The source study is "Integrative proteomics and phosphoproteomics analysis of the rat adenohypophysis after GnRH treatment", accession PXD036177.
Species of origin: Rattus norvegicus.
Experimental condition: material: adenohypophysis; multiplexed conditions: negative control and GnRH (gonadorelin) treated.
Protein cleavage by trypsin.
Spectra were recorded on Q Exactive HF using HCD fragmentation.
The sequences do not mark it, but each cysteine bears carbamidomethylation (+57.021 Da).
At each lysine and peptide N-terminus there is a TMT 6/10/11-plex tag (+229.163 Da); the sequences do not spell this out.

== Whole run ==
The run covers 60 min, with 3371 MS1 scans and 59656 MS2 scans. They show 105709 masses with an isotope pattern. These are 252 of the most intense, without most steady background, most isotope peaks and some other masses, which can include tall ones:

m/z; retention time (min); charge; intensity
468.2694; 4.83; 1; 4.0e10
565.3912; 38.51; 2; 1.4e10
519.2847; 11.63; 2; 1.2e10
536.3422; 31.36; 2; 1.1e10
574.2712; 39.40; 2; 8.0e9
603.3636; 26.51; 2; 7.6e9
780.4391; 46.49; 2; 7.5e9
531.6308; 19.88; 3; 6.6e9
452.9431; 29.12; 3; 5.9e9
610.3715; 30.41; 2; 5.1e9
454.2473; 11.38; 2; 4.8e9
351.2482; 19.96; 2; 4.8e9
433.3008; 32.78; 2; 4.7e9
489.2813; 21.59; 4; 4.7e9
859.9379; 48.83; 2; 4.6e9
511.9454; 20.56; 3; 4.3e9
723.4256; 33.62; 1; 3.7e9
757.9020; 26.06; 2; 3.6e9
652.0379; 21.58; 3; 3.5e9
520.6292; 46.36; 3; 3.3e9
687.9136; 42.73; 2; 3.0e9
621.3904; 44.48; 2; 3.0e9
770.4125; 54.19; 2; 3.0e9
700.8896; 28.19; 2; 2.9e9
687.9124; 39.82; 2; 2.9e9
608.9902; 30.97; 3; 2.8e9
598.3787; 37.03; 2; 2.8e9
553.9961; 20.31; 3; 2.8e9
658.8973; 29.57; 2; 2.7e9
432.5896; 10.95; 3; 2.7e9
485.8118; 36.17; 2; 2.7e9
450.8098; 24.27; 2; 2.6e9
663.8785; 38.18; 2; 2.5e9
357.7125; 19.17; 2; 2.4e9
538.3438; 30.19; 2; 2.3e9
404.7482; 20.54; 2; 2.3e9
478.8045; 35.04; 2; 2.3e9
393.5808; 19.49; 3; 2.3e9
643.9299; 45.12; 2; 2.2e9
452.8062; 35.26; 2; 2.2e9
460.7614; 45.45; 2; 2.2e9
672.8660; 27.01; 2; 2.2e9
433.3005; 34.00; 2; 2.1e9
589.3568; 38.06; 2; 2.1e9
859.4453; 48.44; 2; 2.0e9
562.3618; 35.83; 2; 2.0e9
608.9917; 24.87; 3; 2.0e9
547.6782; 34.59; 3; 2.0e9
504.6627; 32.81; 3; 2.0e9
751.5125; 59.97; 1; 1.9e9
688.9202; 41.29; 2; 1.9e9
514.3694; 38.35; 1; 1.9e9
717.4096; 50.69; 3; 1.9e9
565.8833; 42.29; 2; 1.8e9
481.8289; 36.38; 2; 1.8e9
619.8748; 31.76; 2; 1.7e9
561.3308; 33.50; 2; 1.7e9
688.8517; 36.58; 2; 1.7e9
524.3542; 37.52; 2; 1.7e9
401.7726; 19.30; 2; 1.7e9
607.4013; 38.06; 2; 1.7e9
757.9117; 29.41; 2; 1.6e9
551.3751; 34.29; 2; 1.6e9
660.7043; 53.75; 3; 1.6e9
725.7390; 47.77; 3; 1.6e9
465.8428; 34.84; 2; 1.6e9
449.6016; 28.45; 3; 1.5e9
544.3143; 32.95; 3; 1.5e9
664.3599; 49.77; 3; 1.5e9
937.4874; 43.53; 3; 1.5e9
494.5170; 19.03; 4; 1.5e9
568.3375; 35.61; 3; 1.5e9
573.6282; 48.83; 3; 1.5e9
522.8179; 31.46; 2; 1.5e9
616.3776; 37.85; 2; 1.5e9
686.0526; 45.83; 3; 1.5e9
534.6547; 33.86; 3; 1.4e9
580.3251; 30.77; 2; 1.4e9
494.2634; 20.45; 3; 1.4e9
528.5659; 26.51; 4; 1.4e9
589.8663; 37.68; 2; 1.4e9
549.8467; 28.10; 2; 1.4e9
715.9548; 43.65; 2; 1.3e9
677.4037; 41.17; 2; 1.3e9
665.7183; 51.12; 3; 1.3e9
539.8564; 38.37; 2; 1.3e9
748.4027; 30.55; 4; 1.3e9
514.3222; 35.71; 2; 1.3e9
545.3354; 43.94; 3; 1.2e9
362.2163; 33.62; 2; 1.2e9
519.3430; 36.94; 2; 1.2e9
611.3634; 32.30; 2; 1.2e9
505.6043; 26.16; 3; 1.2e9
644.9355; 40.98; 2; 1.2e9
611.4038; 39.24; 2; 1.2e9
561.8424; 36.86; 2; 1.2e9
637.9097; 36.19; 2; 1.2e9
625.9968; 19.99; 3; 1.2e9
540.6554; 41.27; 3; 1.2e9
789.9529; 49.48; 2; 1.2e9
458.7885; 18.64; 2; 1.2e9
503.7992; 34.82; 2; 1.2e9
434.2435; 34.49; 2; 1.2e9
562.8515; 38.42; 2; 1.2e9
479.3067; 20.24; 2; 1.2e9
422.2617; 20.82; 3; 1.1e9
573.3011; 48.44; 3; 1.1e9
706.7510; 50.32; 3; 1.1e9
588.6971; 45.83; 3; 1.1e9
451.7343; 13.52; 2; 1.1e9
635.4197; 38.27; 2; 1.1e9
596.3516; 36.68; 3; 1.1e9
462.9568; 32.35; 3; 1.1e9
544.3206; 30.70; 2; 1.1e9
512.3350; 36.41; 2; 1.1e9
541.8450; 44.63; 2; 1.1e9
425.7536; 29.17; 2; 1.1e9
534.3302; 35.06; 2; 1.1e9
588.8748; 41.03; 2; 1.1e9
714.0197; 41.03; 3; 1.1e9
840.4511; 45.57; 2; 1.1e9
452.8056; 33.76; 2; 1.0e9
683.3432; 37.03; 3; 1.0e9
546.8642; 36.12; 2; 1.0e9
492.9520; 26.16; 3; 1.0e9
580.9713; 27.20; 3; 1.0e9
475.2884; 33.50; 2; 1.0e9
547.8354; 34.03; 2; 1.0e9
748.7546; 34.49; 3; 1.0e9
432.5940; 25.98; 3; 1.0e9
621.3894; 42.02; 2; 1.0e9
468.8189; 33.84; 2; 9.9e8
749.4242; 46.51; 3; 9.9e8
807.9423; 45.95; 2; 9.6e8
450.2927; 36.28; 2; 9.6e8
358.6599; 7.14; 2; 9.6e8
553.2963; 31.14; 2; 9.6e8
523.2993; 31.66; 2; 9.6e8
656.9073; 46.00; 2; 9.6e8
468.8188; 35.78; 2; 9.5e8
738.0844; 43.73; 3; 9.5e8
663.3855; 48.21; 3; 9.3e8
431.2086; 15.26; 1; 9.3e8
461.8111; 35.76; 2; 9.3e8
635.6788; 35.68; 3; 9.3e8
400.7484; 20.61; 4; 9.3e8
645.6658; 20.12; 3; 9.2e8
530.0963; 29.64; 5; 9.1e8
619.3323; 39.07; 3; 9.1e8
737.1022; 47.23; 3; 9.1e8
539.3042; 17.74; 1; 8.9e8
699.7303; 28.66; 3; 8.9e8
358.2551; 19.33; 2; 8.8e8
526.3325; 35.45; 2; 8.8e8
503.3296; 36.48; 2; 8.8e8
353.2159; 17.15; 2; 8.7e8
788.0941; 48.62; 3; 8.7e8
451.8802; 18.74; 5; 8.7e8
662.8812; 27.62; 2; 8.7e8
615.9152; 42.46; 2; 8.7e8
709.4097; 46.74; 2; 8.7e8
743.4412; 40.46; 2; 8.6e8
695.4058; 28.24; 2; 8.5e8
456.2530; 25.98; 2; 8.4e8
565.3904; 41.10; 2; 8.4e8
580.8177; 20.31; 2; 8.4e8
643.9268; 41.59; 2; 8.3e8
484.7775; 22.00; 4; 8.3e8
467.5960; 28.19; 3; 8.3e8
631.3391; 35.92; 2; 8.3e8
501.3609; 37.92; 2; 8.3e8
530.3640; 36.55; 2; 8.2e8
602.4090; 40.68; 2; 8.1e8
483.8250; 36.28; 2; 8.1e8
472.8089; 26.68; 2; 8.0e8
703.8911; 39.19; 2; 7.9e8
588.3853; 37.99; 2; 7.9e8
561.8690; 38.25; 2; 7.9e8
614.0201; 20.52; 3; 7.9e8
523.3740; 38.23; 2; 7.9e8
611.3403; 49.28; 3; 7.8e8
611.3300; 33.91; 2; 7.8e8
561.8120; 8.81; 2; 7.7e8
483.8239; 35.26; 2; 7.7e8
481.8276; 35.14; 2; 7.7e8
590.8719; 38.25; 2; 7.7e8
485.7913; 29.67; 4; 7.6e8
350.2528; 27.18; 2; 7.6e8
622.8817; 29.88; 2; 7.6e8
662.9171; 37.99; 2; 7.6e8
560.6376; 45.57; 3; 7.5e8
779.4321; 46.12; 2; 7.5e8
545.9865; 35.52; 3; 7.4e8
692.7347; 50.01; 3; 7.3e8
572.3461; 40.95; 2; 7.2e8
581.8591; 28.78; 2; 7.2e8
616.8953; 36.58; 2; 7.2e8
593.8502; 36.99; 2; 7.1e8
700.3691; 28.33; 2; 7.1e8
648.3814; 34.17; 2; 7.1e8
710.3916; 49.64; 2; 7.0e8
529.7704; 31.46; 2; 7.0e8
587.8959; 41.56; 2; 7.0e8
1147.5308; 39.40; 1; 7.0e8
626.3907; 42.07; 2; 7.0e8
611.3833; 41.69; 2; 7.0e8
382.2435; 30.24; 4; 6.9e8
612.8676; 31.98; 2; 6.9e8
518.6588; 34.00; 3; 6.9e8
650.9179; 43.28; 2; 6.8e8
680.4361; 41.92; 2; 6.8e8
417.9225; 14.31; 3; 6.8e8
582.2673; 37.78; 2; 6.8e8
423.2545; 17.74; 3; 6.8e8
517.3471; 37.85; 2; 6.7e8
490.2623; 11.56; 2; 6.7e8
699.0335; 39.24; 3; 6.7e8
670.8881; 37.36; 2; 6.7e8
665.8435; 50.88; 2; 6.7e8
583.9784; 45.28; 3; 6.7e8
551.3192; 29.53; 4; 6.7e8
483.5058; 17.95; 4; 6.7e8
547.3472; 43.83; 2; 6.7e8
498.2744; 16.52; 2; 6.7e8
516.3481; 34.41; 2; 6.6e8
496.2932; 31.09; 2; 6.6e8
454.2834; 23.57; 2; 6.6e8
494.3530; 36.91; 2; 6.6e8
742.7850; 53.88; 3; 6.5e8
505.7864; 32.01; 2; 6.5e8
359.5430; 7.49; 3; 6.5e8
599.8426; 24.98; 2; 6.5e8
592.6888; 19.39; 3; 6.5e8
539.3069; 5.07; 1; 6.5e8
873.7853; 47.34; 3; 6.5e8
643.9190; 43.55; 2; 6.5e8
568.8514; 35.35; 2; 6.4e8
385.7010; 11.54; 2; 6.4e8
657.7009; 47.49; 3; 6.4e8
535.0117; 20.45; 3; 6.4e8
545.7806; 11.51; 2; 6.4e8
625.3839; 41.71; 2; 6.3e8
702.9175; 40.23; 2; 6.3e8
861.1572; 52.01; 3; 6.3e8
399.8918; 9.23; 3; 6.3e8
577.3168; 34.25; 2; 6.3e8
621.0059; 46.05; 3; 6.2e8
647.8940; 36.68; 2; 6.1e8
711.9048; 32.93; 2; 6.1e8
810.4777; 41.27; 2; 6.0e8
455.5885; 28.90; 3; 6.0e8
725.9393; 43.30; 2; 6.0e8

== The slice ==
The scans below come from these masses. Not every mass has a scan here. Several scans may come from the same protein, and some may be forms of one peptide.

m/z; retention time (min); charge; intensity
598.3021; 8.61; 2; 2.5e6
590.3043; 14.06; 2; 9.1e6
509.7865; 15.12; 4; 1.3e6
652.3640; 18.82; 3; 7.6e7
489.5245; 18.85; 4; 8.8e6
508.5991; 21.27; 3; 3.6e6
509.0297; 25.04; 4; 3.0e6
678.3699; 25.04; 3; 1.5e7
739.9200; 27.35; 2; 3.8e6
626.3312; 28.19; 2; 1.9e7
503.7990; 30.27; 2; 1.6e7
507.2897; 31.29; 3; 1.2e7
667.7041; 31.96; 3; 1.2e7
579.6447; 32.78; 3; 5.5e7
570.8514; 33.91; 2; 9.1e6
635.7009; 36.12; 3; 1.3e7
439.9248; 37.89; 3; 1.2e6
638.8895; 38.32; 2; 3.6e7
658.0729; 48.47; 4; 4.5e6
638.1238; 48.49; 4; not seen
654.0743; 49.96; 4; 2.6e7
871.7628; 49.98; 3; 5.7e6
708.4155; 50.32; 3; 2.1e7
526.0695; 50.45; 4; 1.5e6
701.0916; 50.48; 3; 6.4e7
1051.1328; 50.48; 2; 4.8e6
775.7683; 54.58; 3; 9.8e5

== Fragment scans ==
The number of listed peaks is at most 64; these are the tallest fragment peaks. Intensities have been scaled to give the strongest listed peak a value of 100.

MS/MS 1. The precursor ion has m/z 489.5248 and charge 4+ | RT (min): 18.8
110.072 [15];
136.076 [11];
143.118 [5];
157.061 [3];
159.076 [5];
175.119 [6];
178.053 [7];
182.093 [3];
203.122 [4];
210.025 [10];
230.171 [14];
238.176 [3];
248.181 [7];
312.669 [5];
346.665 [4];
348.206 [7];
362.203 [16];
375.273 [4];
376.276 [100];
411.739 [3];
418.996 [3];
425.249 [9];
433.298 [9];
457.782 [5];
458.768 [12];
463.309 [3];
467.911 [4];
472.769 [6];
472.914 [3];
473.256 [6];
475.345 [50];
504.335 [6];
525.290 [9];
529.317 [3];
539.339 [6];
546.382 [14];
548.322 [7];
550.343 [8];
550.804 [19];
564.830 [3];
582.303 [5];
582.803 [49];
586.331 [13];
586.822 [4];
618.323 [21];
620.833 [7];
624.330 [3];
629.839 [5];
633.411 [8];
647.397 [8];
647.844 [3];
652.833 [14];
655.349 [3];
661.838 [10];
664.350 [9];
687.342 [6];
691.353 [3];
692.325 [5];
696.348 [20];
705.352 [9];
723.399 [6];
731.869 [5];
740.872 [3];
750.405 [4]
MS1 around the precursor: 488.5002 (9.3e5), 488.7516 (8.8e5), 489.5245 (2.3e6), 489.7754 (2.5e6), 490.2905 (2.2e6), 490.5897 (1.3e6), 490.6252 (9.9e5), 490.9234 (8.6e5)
ID: KM(ox)DEADASSAVK, almost certain
Protein: TAR DNA-binding protein 43 (Tardbp, A0A8I6GLU8)
Marked peaks: 159.076 -> internal-AS, 230.171 -> tag ion, 238.176 -> y2²⁺, 376.276 -> y1, 425.249 -> b3²⁺, 475.345 -> y2, 525.290 -> b5²⁺, 546.382 -> y3, 582.803 -> b6²⁺, 618.323 -> b7²⁺, 633.411 -> y4, 652.833 -> b8-H2O²⁺, 661.838 -> b8²⁺, 696.348 -> b9-H2O²⁺, 705.352 -> b9²⁺, 731.869 -> b10-H2O²⁺, 740.872 -> b10²⁺

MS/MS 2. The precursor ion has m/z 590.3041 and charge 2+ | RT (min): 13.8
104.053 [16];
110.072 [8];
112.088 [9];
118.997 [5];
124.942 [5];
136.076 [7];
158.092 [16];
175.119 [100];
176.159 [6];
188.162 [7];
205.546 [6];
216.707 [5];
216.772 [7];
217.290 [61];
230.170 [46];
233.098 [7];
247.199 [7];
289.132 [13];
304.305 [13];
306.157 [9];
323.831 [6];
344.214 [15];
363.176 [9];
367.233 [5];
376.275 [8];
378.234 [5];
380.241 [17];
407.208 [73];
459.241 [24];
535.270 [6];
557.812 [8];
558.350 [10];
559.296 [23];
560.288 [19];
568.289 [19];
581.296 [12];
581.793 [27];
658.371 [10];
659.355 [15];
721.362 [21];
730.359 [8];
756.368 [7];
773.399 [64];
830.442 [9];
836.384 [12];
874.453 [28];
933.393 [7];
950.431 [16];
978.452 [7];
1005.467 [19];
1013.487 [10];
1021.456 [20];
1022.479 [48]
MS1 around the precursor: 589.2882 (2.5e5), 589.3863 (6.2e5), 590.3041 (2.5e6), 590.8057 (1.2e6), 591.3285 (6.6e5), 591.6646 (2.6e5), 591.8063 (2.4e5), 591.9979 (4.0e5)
ID: NN(deam)TVNTMR, highly likely
Protein: Glycogen phosphorylase, brain form (Pygb, P53534) (or a close relative)
Marked peaks: 104.053 -> immonium M, 112.088 -> immonium R-NH3, 158.092 -> y1-NH3, 175.119 -> y1, 230.170 -> tag ion, 233.098 -> internal-TM, 289.132 -> y2-NH3, 306.157 -> y2, 344.214 -> b1, 407.208 -> y3, 459.241 -> b2, 560.288 -> b3, 581.296 -> prec-H2O²⁺, 581.793 -> prec-NH3²⁺, 659.355 -> b4, 721.362 -> y6, 756.368 -> b5-NH3, 773.399 -> b5, 836.384 -> y7, 874.453 -> b6

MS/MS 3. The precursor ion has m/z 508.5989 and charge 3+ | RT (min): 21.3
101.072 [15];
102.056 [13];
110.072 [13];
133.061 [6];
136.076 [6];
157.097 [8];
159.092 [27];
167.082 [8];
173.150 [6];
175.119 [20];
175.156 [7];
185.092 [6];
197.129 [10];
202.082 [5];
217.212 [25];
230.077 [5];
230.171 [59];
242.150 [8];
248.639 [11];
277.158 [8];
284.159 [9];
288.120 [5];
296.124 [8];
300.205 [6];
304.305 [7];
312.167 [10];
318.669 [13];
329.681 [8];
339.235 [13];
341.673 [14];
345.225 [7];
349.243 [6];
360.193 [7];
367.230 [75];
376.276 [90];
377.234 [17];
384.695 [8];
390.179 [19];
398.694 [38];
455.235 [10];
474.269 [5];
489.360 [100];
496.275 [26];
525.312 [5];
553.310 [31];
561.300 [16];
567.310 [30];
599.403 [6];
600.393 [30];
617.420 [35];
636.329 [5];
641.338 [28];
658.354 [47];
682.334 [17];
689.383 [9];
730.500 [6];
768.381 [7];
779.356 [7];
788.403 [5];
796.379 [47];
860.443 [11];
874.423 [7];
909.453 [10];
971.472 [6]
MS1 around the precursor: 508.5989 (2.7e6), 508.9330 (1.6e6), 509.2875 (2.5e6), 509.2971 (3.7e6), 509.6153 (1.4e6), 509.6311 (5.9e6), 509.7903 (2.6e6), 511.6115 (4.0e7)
ID: HWPSEPSEAVR, almost certain
Protein: Dystroglycan 1 (Dag1, F1M8K0)
Marked peaks: 102.056 -> immonium E, 110.072 -> immonium H, 159.092 -> immonium W, 175.119 -> y1, 230.171 -> tag ion, 277.158 -> b2²⁺, 288.120 -> internal-SEA, 329.681 -> y6²⁺, 339.235 -> a1, 345.225 -> y3, 360.193 -> b4-H2O²⁺, 367.230 -> b1, 474.269 -> y4, 525.312 -> a2, 553.310 -> b2, 561.300 -> y5, 658.354 -> y6, 874.423 -> y8

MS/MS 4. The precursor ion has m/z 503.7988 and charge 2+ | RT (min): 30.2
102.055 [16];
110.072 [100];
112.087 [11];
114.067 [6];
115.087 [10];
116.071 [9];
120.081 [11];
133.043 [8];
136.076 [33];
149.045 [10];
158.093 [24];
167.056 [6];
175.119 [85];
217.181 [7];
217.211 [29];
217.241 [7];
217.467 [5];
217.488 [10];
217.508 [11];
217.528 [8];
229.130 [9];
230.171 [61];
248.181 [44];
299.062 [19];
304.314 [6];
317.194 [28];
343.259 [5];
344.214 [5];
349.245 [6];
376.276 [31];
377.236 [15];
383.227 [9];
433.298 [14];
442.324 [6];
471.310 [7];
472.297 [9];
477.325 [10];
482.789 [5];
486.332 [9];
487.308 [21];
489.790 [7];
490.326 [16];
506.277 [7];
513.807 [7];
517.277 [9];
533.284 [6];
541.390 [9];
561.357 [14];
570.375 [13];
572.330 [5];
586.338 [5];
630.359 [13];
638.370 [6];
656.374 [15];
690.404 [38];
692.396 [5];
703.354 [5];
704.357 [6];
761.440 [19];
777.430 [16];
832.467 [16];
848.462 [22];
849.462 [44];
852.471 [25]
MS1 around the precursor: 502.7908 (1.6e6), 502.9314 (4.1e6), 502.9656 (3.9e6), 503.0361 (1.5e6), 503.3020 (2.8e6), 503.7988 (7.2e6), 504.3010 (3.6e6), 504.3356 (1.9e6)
ID: FLAEAAR, more likely than not
Protein: E3 ubiquitin-protein ligase HECTD3 (Hectd3, F1LVZ9), if the peptide is right
Marked peaks: 102.055 -> immonium E, 112.087 -> immonium R-NH3, 120.081 -> immonium F, 158.093 -> y1-NH3, 175.119 -> y1, 229.130 -> y2-NH3, 230.171 -> tag ion, 317.194 -> y3, 349.245 -> a1, 377.236 -> b1, 490.326 -> b2, 517.277 -> y5, 561.357 -> b3, 630.359 -> y6, 690.404 -> b4, 761.440 -> b5, 832.467 -> b6

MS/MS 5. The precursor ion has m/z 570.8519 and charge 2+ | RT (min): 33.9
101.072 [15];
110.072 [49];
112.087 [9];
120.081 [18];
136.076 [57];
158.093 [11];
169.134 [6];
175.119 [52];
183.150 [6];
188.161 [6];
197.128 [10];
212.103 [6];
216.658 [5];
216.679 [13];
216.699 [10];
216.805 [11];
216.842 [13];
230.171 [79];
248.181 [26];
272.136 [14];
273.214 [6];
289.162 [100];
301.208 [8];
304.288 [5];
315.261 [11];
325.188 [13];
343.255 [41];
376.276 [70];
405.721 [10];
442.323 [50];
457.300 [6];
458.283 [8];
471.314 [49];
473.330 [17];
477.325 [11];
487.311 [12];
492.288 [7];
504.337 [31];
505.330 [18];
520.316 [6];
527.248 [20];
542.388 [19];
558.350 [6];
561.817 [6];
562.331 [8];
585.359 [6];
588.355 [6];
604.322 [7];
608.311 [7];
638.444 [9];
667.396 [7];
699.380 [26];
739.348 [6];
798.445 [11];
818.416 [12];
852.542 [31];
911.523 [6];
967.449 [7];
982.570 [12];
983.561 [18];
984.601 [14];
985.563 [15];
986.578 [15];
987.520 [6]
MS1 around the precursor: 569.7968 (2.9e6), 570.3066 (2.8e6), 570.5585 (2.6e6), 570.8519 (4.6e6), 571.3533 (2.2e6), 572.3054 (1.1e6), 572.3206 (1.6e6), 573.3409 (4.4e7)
ID: LVPVVN(deam)NR, almost certain
Protein: Dystroglycan 1 (Dag1, F1M8K0)
Marked peaks: 112.087 -> immonium R-NH3, 158.093 -> y1-NH3, 175.119 -> y1, 230.171 -> tag ion, 272.136 -> y2-NH3, 289.162 -> y2, 315.261 -> a1, 343.255 -> b1, 442.323 -> b2, 638.444 -> b4, 699.380 -> y6, 798.445 -> y7, 852.542 -> b6

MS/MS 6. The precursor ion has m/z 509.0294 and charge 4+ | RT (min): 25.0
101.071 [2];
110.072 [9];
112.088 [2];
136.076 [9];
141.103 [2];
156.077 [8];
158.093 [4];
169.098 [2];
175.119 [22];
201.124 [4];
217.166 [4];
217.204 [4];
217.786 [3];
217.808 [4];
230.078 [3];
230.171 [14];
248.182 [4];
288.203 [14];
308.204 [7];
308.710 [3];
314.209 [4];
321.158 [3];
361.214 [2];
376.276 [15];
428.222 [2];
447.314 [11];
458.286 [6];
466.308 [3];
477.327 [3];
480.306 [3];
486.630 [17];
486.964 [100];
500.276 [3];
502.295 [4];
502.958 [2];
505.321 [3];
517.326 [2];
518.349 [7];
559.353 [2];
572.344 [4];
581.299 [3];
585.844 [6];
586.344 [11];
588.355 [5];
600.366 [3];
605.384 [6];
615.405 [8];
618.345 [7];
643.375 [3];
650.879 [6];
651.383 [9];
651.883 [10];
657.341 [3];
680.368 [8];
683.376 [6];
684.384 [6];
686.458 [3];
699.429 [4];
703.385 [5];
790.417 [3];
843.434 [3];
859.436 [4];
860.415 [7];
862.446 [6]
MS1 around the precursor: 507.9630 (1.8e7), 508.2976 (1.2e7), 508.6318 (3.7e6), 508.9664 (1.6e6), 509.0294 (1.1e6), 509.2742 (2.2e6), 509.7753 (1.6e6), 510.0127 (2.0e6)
ID: VSTADSTQVDGGAPAAK, highly likely
Protein: Band 4.1-like protein 1 (Epb41l1, Q9WTP0)
Marked peaks: 101.071 -> immonium Q, 230.171 -> tag ion, 308.204 -> y4²⁺, 376.276 -> y1, 447.314 -> y2, 517.326 -> b3, 518.349 -> y3, 588.355 -> b4, 615.405 -> y4, 703.385 -> b5, 790.417 -> b6

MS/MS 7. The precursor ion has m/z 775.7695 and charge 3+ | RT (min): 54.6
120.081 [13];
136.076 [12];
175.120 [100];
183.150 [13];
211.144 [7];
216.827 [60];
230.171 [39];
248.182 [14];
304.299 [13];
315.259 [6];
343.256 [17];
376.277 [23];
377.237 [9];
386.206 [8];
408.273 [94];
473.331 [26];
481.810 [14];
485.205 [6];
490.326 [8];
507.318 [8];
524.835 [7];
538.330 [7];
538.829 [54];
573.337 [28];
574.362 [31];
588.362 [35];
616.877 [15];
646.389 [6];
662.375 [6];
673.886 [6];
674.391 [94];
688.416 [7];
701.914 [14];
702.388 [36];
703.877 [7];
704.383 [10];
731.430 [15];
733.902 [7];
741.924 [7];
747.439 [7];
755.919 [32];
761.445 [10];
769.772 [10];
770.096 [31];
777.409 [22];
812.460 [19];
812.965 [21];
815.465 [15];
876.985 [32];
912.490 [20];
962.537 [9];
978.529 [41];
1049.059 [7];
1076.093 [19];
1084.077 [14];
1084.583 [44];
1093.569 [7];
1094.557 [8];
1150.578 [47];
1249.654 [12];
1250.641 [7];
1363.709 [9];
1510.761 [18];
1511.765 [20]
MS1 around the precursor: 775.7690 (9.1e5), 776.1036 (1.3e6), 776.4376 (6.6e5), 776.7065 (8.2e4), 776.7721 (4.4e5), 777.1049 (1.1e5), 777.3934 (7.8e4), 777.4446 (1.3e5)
ID: LKDFNVGDYIEAVLDR, almost certain
Protein: Glycogen phosphorylase, brain form (Pygb, P53534)
Marked peaks: 120.081 -> immonium F, 136.076 -> immonium Y, 175.120 -> y1, 230.171 -> tag ion, 315.259 -> a1, 343.256 -> b1, 386.206 -> y3-NH3, 408.273 -> b3²⁺, 481.810 -> b4²⁺, 538.829 -> b5²⁺, 573.337 -> y5, 588.362 -> b6²⁺, 616.877 -> b7²⁺, 674.391 -> b8²⁺, 702.388 -> y6, 755.919 -> b9²⁺, 769.772 -> prec-H2O³⁺, 770.096 -> prec-NH3³⁺, 812.460 -> b10²⁺, 812.965 -> b10²⁺ M+1, 815.465 -> y7, 876.985 -> b11²⁺, 978.529 -> y8, 1076.093 -> b15²⁺, 1093.569 -> y9, 1150.578 -> y10, 1249.654 -> y11, 1510.761 -> y13, 1511.765 -> y13 M+1

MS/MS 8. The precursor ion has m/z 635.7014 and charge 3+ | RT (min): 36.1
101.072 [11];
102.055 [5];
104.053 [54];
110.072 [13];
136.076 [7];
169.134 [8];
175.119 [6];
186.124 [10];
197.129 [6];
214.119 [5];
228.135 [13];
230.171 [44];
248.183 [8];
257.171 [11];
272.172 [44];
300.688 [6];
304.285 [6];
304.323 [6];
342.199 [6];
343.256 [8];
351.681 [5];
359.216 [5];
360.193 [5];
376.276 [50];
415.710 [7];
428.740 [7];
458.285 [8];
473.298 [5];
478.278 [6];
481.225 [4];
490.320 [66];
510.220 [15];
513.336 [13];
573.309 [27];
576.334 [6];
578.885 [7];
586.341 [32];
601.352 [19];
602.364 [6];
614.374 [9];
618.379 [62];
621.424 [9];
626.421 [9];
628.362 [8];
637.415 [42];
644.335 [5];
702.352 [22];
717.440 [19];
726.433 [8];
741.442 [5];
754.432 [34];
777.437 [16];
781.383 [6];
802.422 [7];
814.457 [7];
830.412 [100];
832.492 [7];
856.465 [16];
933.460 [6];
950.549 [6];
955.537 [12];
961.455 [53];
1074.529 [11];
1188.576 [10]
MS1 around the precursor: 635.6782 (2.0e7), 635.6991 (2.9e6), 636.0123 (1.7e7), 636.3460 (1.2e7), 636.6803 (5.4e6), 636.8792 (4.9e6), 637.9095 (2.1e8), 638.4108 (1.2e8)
ID: LAGDPAPVVN(deam)DIHK, almost certain
Protein: Dystroglycan 1 (Dag1, F1M8K0)
Marked peaks: 110.072 -> immonium H, 230.171 -> tag ion, 257.171 -> y2²⁺, 343.256 -> b1, 376.276 -> y1, 428.740 -> y5²⁺, 478.278 -> y6²⁺, 513.336 -> y2, 576.334 -> y8²⁺, 586.341 -> b4, 626.421 -> y3, 726.433 -> a6, 741.442 -> y4, 754.432 -> b6, 856.465 -> y5, 950.549 -> b8, 955.537 -> y6

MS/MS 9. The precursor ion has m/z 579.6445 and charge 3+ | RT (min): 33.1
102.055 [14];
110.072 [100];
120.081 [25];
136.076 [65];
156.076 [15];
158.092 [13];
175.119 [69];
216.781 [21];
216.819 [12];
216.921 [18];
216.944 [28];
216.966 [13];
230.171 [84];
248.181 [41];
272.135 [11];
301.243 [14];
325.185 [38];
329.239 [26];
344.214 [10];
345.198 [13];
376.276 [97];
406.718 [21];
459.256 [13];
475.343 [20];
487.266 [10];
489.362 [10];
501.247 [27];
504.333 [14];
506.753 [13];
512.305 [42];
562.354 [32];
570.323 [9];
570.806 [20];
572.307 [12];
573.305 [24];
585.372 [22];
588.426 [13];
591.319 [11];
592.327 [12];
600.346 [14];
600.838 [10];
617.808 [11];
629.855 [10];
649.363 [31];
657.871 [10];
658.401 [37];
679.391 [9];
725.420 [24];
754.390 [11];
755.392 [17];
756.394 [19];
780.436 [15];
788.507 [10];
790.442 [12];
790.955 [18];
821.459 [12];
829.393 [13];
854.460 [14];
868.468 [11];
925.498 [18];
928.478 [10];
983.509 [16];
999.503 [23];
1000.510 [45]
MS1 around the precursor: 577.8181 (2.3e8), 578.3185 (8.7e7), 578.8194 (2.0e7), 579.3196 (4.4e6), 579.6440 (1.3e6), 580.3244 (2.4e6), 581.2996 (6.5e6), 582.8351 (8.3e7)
ID: NPAHYAEYWK, almost certain
Protein: Enoyl-CoA delta isomerase 1, mitochondrial (Eci1, P23965)
Marked peaks: 102.055 -> immonium E, 110.072 -> immonium H, 136.076 -> immonium Y, 230.171 -> tag ion, 325.185 -> b4²⁺, 344.214 -> b1, 376.276 -> y1, 406.718 -> b5²⁺, 506.753 -> b7²⁺, 512.305 -> b3, 562.354 -> y2, 649.363 -> b4, 725.420 -> y3, 854.460 -> y4, 925.498 -> y5

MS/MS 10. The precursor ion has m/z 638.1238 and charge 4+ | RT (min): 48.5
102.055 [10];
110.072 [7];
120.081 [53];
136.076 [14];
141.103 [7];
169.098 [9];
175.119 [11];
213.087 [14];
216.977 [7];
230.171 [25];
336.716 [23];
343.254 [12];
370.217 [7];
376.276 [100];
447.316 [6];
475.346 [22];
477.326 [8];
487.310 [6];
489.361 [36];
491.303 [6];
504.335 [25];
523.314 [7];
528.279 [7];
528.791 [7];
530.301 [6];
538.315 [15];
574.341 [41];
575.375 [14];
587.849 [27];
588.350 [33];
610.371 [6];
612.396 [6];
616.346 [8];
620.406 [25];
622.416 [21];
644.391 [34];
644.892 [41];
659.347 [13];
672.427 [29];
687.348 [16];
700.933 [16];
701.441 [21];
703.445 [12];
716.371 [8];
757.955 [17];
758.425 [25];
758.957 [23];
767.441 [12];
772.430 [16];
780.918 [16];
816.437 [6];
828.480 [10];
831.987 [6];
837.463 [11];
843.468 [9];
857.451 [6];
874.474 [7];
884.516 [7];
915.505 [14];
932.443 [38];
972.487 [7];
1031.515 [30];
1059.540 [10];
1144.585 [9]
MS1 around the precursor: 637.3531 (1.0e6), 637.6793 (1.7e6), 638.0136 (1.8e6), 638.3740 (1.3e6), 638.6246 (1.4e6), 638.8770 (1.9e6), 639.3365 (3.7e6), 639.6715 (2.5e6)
ID: LEESKEQVAAM(ox)QAGLLK as its M+1 isotope, more likely than not
Protein: E3 ubiquitin-protein ligase HECTD3 (Hectd3, F1LVZ9), if the peptide is right
Marked peaks: 102.055 -> immonium E, 230.171 -> tag ion, 343.254 -> b1, 376.276 -> y1, 489.361 -> y2, 523.314 -> b5²⁺, 530.301 -> y8-NH3²⁺, 574.341 -> y9²⁺, 587.849 -> b6²⁺, 588.350 -> b6²⁺ M+1, 772.430 -> b10²⁺

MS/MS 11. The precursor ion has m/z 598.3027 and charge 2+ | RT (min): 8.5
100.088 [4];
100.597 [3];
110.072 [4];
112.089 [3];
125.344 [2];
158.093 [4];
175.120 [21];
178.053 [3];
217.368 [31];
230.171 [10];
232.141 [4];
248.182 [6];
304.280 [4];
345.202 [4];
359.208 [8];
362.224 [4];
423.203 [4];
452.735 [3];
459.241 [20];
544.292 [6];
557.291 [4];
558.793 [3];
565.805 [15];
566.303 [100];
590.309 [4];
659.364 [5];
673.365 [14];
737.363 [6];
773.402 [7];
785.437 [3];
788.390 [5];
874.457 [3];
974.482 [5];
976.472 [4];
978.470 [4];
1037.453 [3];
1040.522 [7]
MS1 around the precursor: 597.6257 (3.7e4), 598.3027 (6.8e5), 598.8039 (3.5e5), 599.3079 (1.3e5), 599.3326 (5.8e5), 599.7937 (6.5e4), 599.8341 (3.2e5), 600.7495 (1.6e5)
Relative to scan 2, the neutral mass is about 16.00 Da heavier. Recurring here: that scan's b2, b4, b5, b6 and y1. Moved by the same mass: scan 2's y3 to 423.203, y6 to 737.363.
ID: N(deam)NTVNTM(ox)R, more likely than not; or NN(deam)TVNTM(ox)R, less likely
Protein: Glycogen phosphorylase, brain form (Pygb, P53534) (or a close relative)
Marked peaks for the leading candidate: 112.089 -> immonium R-NH3, 158.093 -> y1-NH3, 175.120 -> y1, 230.171 -> tag ion, 345.202 -> b1, 423.203 -> y3, 459.241 -> b2, 566.303 -> prec-CH4SO²⁺, 659.364 -> b4, 673.365 -> y6-CH4SO, 737.363 -> y6, 773.402 -> b5, 874.457 -> b6

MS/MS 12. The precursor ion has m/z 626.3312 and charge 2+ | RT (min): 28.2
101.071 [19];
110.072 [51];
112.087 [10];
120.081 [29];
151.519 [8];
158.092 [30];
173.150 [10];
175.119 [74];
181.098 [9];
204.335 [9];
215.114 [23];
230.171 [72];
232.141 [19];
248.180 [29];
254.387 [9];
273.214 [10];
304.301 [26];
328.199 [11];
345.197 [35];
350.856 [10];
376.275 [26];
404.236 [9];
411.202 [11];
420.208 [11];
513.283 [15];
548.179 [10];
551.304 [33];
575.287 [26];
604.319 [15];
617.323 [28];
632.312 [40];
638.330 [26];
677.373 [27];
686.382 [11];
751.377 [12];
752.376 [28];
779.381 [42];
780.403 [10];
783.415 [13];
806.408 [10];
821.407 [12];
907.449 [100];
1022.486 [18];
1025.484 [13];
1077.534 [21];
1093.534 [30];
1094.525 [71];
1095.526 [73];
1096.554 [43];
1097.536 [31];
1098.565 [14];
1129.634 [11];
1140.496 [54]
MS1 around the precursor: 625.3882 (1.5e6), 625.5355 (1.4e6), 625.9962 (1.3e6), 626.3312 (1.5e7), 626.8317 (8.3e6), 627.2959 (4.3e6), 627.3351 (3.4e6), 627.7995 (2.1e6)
ID: DTEGFQIGR, almost certain
Protein: Short/branched chain specific acyl-CoA dehydrogenase, mitochondrial (Acadsb, P70584)
Marked peaks: 101.071 -> immonium Q, 112.087 -> immonium R-NH3, 120.081 -> immonium F, 158.092 -> y1-NH3, 175.119 -> y1, 215.114 -> y2-NH3, 230.171 -> tag ion, 232.141 -> y2, 328.199 -> y3-NH3, 345.197 -> b1, 575.287 -> b3, 617.323 -> prec-H2O²⁺, 632.312 -> b4, 677.373 -> y6, 779.381 -> b5, 806.408 -> y7, 907.449 -> b6, 1077.534 -> b8

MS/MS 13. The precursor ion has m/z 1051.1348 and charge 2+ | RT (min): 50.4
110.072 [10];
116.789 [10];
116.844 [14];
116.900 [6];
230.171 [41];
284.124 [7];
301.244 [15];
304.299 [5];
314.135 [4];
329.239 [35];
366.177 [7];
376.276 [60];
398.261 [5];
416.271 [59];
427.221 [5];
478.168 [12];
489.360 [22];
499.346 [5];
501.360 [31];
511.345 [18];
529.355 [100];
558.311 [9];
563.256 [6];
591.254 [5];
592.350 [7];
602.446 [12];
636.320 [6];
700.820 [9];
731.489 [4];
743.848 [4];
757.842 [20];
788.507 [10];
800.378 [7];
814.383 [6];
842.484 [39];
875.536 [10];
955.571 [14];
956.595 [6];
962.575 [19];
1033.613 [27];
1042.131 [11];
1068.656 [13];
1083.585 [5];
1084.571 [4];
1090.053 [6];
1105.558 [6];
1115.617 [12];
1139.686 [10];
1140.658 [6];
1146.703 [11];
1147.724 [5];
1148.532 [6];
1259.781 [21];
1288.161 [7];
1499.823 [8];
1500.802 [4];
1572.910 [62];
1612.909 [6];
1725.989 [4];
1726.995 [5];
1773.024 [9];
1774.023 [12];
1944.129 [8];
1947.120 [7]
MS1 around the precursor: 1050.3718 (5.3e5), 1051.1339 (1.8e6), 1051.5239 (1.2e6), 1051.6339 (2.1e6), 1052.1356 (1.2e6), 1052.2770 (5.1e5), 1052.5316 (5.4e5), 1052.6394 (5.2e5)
ID: VSIPTDLIASSGEIIK, almost certain
Protein: Dystroglycan 1 (Dag1, F1M8K0)
Marked peaks: 230.171 -> tag ion, 301.244 -> a1, 314.135 -> internal-PTD, 329.239 -> b1, 376.276 -> y1, 398.261 -> b2-H2O, 416.271 -> b2, 427.221 -> internal-IPTD, 489.360 -> y2, 501.360 -> a3, 511.345 -> b3-H2O, 529.355 -> b3, 602.446 -> y3, 731.489 -> y4, 788.507 -> y5, 842.484 -> b6, 875.536 -> y6, 955.571 -> b7, 962.575 -> y7, 1033.613 -> y8, 1042.131 -> prec-H2O²⁺, 1068.656 -> b8, 1139.686 -> b9, 1146.703 -> y9, 1259.781 -> y10, 1499.823 -> b13, 1572.910 -> y13, 1612.909 -> b14, 1725.989 -> b15, 1726.995 -> b15 M+1, 1773.024 -> y15, 1774.023 -> y15 M+1

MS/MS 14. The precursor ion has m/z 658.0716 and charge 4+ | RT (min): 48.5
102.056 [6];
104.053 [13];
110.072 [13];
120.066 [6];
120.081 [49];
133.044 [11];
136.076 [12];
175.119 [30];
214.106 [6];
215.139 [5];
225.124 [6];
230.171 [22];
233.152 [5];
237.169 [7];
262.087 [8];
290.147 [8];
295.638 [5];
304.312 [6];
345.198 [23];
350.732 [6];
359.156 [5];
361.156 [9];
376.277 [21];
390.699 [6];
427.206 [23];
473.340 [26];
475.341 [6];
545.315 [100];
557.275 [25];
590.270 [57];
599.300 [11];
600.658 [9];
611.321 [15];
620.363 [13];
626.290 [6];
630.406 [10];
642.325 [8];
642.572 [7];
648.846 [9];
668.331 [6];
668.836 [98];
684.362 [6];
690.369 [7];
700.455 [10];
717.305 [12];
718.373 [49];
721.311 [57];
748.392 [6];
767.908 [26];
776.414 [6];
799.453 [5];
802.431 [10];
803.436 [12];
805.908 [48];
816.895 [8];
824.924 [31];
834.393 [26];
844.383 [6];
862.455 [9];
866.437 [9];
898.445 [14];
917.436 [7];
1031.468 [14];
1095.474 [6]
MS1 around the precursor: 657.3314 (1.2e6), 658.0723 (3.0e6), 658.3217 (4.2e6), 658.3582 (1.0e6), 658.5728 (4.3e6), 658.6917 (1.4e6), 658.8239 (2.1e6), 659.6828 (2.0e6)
ID: DPDCFKDVVNM(ox)LMYHDR, almost certain
Protein: Glycogen phosphorylase, brain form (Pygb, P53534)
Marked peaks: 104.053 -> immonium M, 110.072 -> immonium H, 120.081 -> immonium F, 133.044 -> immonium C(cam), 136.076 -> immonium Y, 175.119 -> y1, 214.106 -> y3²⁺, 230.171 -> tag ion, 262.087 -> internal-NM(ox), 290.147 -> y2, 295.638 -> y4²⁺, 345.198 -> b1, 361.156 -> y5²⁺, 427.206 -> y3, 557.275 -> b3, 590.270 -> y4, 611.321 -> b6²⁺, 620.363 -> internal-FKD, 668.836 -> b7²⁺, 717.305 -> b4, 718.373 -> b8²⁺, 721.311 -> y5, 767.908 -> b9²⁺, 824.924 -> b10²⁺, 834.393 -> y6, 898.445 -> b11²⁺, 917.436 -> y7-CH4SO, 1095.474 -> y8

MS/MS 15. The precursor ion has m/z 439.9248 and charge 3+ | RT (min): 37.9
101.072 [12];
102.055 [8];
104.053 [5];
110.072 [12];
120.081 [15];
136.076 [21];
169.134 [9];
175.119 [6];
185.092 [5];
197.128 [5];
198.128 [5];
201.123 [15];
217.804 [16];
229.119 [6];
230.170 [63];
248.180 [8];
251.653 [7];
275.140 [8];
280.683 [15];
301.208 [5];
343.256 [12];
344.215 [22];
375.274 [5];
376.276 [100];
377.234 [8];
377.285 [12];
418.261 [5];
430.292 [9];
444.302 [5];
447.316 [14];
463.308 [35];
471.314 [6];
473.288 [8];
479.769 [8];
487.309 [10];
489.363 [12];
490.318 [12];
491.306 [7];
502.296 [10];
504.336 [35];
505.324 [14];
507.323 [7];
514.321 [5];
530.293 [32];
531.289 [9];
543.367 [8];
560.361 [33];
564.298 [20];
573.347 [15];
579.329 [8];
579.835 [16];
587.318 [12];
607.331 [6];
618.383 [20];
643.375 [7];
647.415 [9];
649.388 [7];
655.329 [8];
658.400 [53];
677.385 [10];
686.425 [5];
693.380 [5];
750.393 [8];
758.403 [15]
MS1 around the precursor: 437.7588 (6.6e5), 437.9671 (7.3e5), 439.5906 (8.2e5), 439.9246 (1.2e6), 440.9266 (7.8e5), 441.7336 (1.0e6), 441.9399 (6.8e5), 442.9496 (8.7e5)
ID: NWLDPSK, almost certain
Protein: Band 4.1-like protein 1 (Epb41l1, Q9WTP0)
Marked peaks: 230.170 -> tag ion, 280.683 -> y3²⁺, 344.215 -> b1, 376.276 -> y1, 463.308 -> y2, 502.296 -> a2, 530.293 -> b2, 560.361 -> y3, 643.375 -> b3, 758.403 -> b4

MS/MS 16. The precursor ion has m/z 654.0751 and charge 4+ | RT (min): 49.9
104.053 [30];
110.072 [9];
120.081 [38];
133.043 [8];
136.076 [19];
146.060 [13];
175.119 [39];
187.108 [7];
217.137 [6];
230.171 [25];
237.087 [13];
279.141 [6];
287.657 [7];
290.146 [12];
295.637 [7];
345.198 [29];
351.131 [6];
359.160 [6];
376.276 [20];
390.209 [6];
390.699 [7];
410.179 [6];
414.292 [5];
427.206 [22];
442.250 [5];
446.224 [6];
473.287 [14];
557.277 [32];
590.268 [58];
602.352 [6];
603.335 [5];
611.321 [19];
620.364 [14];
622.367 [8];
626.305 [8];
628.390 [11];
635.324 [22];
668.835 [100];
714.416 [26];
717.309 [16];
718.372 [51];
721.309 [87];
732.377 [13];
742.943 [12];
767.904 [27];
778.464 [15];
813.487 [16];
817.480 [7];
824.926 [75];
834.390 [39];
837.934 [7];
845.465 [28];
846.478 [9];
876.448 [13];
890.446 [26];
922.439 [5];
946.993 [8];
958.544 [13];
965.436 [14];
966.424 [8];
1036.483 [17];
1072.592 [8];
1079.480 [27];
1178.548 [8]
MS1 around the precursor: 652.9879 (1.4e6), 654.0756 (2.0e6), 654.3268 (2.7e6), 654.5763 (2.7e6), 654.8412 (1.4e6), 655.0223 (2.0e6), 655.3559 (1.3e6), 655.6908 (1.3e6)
Relative to scan 14, this peptide measures about 15.99 Da lighter. The peaks in common include that scan's b10²⁺, y1, y2, y3, y4, y4²⁺, y5 and y6. Shifted by that mass, divided by the ion's charge: that scan's b11²⁺ to 890.446, y8 to 1079.480.
ID: DPDCFKDVVNMLMYHDR, almost certain
Protein: Glycogen phosphorylase, brain form (Pygb, P53534)
Marked peaks: 104.053 -> immonium M, 110.072 -> immonium H, 120.081 -> immonium F, 133.043 -> immonium C(cam), 136.076 -> immonium Y, 175.119 -> y1, 230.171 -> tag ion, 290.146 -> y2, 295.637 -> y4²⁺, 345.198 -> b1, 410.179 -> y3-NH3, 427.206 -> y3, 442.250 -> b2, 557.277 -> b3, 590.268 -> y4, 611.321 -> b6²⁺, 620.364 -> internal-FKD, 668.835 -> b7²⁺, 717.309 -> b4, 718.372 -> b8²⁺, 721.309 -> y5, 767.904 -> b9²⁺, 824.926 -> b10²⁺, 834.390 -> y6, 890.446 -> b11²⁺, 946.993 -> b12²⁺, 965.436 -> y7, 1079.480 -> y8, 1178.548 -> y9

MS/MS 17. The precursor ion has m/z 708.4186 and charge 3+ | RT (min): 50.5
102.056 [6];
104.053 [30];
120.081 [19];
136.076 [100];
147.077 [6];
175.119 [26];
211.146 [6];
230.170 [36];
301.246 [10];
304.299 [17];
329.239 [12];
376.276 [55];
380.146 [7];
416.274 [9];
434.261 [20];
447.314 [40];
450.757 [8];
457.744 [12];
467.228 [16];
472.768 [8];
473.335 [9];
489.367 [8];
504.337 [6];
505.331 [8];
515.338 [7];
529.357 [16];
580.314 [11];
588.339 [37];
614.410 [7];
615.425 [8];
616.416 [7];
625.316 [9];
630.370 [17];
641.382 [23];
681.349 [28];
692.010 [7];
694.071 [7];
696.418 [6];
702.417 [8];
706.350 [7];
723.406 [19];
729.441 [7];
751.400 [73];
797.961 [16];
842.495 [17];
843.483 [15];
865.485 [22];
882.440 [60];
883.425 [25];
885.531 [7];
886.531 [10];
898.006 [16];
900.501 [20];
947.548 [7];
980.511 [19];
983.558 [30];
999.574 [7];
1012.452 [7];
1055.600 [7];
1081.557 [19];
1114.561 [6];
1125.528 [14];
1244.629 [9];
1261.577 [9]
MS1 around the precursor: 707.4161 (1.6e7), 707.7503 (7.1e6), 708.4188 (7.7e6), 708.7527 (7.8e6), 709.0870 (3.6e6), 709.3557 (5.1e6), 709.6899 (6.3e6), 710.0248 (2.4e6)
ID: VSIPTDLIASSGEIIK with a sodium ion in place of a proton (+21.982 Da); the site is not settled, about even
Protein: Dystroglycan 1 (Dag1, F1M8K0), if the peptide is right
Marked peaks: 230.170 -> tag ion, 301.246 -> a1, 329.239 -> b1, 376.276 -> y1, 416.274 -> b2, 489.367 -> y2, 529.357 -> b3, 641.382 -> y10²⁺, 702.417 -> prec-H2O³⁺, 797.961 -> y13²⁺, 842.495 -> b6, 898.006 -> y15²⁺, 1055.600 -> y8

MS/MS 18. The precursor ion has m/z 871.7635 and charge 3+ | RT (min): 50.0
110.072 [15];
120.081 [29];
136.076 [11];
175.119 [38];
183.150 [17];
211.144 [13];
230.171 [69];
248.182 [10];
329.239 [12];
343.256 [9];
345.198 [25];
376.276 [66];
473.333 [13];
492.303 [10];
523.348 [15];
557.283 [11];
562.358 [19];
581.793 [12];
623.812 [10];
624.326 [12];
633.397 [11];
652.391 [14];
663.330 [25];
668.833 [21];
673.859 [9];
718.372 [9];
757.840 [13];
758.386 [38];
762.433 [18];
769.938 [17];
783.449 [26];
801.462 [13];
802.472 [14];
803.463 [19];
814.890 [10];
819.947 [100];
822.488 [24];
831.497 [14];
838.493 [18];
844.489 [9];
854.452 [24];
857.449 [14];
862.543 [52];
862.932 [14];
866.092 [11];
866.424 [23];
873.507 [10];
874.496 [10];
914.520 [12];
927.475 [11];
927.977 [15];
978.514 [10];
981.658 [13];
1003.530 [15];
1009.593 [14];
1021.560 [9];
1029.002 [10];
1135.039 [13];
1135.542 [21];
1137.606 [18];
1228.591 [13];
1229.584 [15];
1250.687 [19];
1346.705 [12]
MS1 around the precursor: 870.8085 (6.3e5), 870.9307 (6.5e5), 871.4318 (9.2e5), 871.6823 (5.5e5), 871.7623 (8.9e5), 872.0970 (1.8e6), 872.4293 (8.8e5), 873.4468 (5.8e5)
The same neutral mass as scan 16, in a different charge state and at about the same time. Recurring here: scan 16's b1, b3, b7²⁺, b8²⁺ and y1.
ID: DPDCFKDVVNMLMYHDR, highly likely
Protein: Glycogen phosphorylase, brain form (Pygb, P53534)
Marked peaks: 110.072 -> immonium H, 120.081 -> immonium F, 136.076 -> immonium Y, 175.119 -> y1, 230.171 -> tag ion, 345.198 -> b1, 557.283 -> b3, 668.833 -> b7²⁺, 718.372 -> b8²⁺, 866.092 -> prec-NH3³⁺, 866.424 -> prec-NH3³⁺ M+1, 1029.002 -> y14²⁺, 1135.039 -> y16²⁺, 1135.542 -> y16²⁺ M+1

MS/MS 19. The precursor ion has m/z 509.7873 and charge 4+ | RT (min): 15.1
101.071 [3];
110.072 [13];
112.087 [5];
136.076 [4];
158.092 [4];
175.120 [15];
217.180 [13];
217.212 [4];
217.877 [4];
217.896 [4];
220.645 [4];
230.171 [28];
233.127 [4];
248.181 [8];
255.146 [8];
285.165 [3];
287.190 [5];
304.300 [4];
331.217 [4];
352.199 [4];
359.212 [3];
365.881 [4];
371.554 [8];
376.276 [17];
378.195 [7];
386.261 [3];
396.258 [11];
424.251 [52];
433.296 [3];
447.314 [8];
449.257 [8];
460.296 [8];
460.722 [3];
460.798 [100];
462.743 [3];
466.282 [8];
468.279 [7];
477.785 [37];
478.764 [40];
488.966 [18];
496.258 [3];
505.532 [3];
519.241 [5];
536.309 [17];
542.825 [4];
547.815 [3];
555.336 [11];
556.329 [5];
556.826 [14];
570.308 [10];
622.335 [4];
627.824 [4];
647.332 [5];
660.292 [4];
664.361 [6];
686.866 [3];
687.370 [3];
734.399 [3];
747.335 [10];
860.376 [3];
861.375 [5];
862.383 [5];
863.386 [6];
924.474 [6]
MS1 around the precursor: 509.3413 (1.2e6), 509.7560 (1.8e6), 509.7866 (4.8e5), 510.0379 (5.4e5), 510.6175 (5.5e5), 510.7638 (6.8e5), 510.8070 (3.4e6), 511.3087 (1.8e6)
ID: THTGEKPYQCK, almost certain
Protein: Zinc finger protein 709 like (Znf709l, A0ABK0M468)
Marked peaks: 101.071 -> immonium Q, 110.072 -> immonium H, 136.076 -> immonium Y, 230.171 -> tag ion, 285.165 -> b3²⁺, 331.217 -> b1, 371.554 -> b6³⁺, 376.276 -> y1, 378.195 -> b5²⁺, 462.743 -> y5²⁺, 468.279 -> b2, 505.532 -> prec-NH3⁴⁺, 536.309 -> y2, 547.815 -> b6-H2O²⁺, 556.826 -> b6²⁺, 647.332 -> y3-NH3, 664.361 -> y3, 734.399 -> y8²⁺, 924.474 -> y5

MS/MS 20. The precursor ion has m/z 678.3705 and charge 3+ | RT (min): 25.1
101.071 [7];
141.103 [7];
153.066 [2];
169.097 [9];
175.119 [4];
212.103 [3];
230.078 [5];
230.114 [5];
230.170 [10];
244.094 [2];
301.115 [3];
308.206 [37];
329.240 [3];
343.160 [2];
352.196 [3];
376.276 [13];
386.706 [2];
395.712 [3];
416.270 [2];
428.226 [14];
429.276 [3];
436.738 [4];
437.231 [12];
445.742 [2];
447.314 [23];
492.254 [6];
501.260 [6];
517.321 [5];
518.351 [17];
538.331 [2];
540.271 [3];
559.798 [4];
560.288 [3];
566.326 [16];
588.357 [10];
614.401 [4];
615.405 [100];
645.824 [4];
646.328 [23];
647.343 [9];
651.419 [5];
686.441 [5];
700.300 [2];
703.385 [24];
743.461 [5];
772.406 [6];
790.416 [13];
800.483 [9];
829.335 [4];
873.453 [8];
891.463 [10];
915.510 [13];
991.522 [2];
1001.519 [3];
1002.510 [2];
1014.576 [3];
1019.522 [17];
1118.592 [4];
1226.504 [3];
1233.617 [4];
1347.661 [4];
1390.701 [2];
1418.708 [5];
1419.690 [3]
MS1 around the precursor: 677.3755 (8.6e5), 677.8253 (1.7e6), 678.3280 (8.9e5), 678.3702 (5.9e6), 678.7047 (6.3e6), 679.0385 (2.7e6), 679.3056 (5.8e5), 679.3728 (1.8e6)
The same neutral mass as scan 6, at another charge and at about the same time. Shared peaks include scan 6's b4, b5, b6, y1, y2, y3, y4 and y4²⁺.
ID: VSTADSTQVDGGAPAAK, almost certain
Protein: Band 4.1-like protein 1 (Epb41l1, Q9WTP0)
Marked peaks: 101.071 -> immonium Q, 141.103 -> internal-AP-CO, 169.097 -> internal-AP, 212.103 -> internal-TQ-H2O, 230.078 -> internal-DGG, 230.114 -> internal-TQ, 230.170 -> tag ion, 301.115 -> internal-DGGA, 308.206 -> y4²⁺, 329.240 -> b1, 343.160 -> internal-QVD, 376.276 -> y1, 416.270 -> b2, 447.314 -> y2, 517.321 -> b3, 518.351 -> y3, 588.357 -> b4, 615.405 -> y4, 686.441 -> y5, 703.385 -> b5, 743.461 -> y6, 772.406 -> b6-H2O, 790.416 -> b6, 800.483 -> y7, 873.453 -> b7-H2O, 891.463 -> b7, 915.510 -> y8, 991.522 -> a8, 1001.519 -> b8-H2O, 1014.576 -> y9, 1019.522 -> b8, 1118.592 -> b9, 1233.617 -> b10, 1347.661 -> b12, 1390.701 -> a13, 1418.708 -> b13

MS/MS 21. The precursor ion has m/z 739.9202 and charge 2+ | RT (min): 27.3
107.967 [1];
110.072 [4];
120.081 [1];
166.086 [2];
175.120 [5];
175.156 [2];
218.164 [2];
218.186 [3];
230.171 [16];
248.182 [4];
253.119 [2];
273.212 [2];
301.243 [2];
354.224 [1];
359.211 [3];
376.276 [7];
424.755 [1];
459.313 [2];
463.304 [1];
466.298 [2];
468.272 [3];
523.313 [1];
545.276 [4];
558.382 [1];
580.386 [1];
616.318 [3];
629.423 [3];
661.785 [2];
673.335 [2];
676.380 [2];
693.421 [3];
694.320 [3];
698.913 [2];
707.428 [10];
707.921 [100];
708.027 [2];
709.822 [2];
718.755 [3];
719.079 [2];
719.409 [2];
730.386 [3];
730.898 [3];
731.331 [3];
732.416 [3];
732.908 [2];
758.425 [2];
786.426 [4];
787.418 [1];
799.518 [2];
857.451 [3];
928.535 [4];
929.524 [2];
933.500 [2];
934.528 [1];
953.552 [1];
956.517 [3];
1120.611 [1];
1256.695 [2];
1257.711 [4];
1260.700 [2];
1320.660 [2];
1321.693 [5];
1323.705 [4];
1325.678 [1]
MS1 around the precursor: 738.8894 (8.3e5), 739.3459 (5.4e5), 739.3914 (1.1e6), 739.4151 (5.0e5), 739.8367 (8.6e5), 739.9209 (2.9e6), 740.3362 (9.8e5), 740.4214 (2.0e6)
ID: EGEAGIAVM(ox)K, highly likely
Protein: Enoyl-CoA delta isomerase 1, mitochondrial (Eci1, P23965)
Marked peaks: 230.171 -> tag ion, 359.211 -> b1, 376.276 -> y1, 459.313 -> y2-CH4SO, 523.313 -> y2, 545.276 -> b3, 558.382 -> y3-CH4SO, 616.318 -> b4, 673.335 -> b5, 676.380 -> y4-NH3, 693.421 -> y4, 707.921 -> prec-CH4SO²⁺, 758.425 -> a6, 786.426 -> b6, 799.518 -> y6-CH4SO, 857.451 -> b7, 928.535 -> a8, 956.517 -> b8, 1120.611 -> y9

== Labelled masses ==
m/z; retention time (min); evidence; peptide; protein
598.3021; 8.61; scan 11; N(deam)NTVNTM(ox)R (site uncertain); Pygb (or a close relative)
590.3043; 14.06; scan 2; NN(deam)TVNTMR; Pygb (or a close relative)
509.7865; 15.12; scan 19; THTGEKPYQCK; Znf709l
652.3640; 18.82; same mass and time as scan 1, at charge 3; KM(ox)DEADASSAVK; Tardbp
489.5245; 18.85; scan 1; KM(ox)DEADASSAVK; Tardbp
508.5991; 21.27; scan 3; HWPSEPSEAVR; Dag1
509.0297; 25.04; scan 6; VSTADSTQVDGGAPAAK; Epb41l1
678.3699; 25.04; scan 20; VSTADSTQVDGGAPAAK; Epb41l1
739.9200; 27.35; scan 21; EGEAGIAVM(ox)K; Eci1
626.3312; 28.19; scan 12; DTEGFQIGR; Acadsb
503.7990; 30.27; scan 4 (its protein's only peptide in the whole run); FLAEAAR (uncertain); Hectd3, if the peptide is right (rests on one peptide)
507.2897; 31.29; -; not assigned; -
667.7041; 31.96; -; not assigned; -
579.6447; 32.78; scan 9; NPAHYAEYWK; Eci1
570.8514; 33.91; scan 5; LVPVVN(deam)NR; Dag1
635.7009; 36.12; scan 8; LAGDPAPVVN(deam)DIHK; Dag1
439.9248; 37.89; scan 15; NWLDPSK; Epb41l1
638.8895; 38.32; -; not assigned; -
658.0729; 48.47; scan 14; DPDCFKDVVNM(ox)LMYHDR; Pygb
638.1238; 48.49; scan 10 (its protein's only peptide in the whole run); LEESKEQVAAM(ox)QAGLLK as its M+1 isotope (uncertain); Hectd3, if the peptide is right (rests on one peptide)
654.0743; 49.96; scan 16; DPDCFKDVVNMLMYHDR; Pygb
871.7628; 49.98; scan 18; DPDCFKDVVNMLMYHDR; Pygb
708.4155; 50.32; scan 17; VSIPTDLIASSGEIIK plus a sodium ion in place of a proton (+21.982 Da), site not determined (only a guess); Dag1, if the peptide is right
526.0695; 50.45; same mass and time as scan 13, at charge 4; VSIPTDLIASSGEIIK; Dag1
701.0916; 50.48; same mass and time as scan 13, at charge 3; VSIPTDLIASSGEIIK; Dag1
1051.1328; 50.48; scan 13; VSIPTDLIASSGEIIK; Dag1
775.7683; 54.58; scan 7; LKDFNVGDYIEAVLDR; Pygb

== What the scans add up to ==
- Scans 2, 7, 11, 14, 16 and 18: 3 peptides of Glycogen phosphorylase, brain form (Pygb, P53534). These scans cover residues 236-243, 255-270 and 755-771 of its 838 residues. 1 of the peptides could also come from a close relative.
- Scans 3, 5, 8 and 13: 4 peptides of Dystroglycan 1 (Dag1, F1M8K0). These scans cover residues 28-38, 78-93, 225-232 and 610-623 of its 893 residues. Scan 17 may belong here too.
- Scans 6, 15 and 20: 2 peptides of Band 4.1-like protein 1 (Epb41l1, Q9WTP0). These scans cover residues 150-156 and 720-736 of its 879 residues.
- Scans 9 and 21: 2 peptides of Enoyl-CoA delta isomerase 1, mitochondrial (Eci1, P23965). These scans cover residues 39-48 and 104-113 of its 289 residues.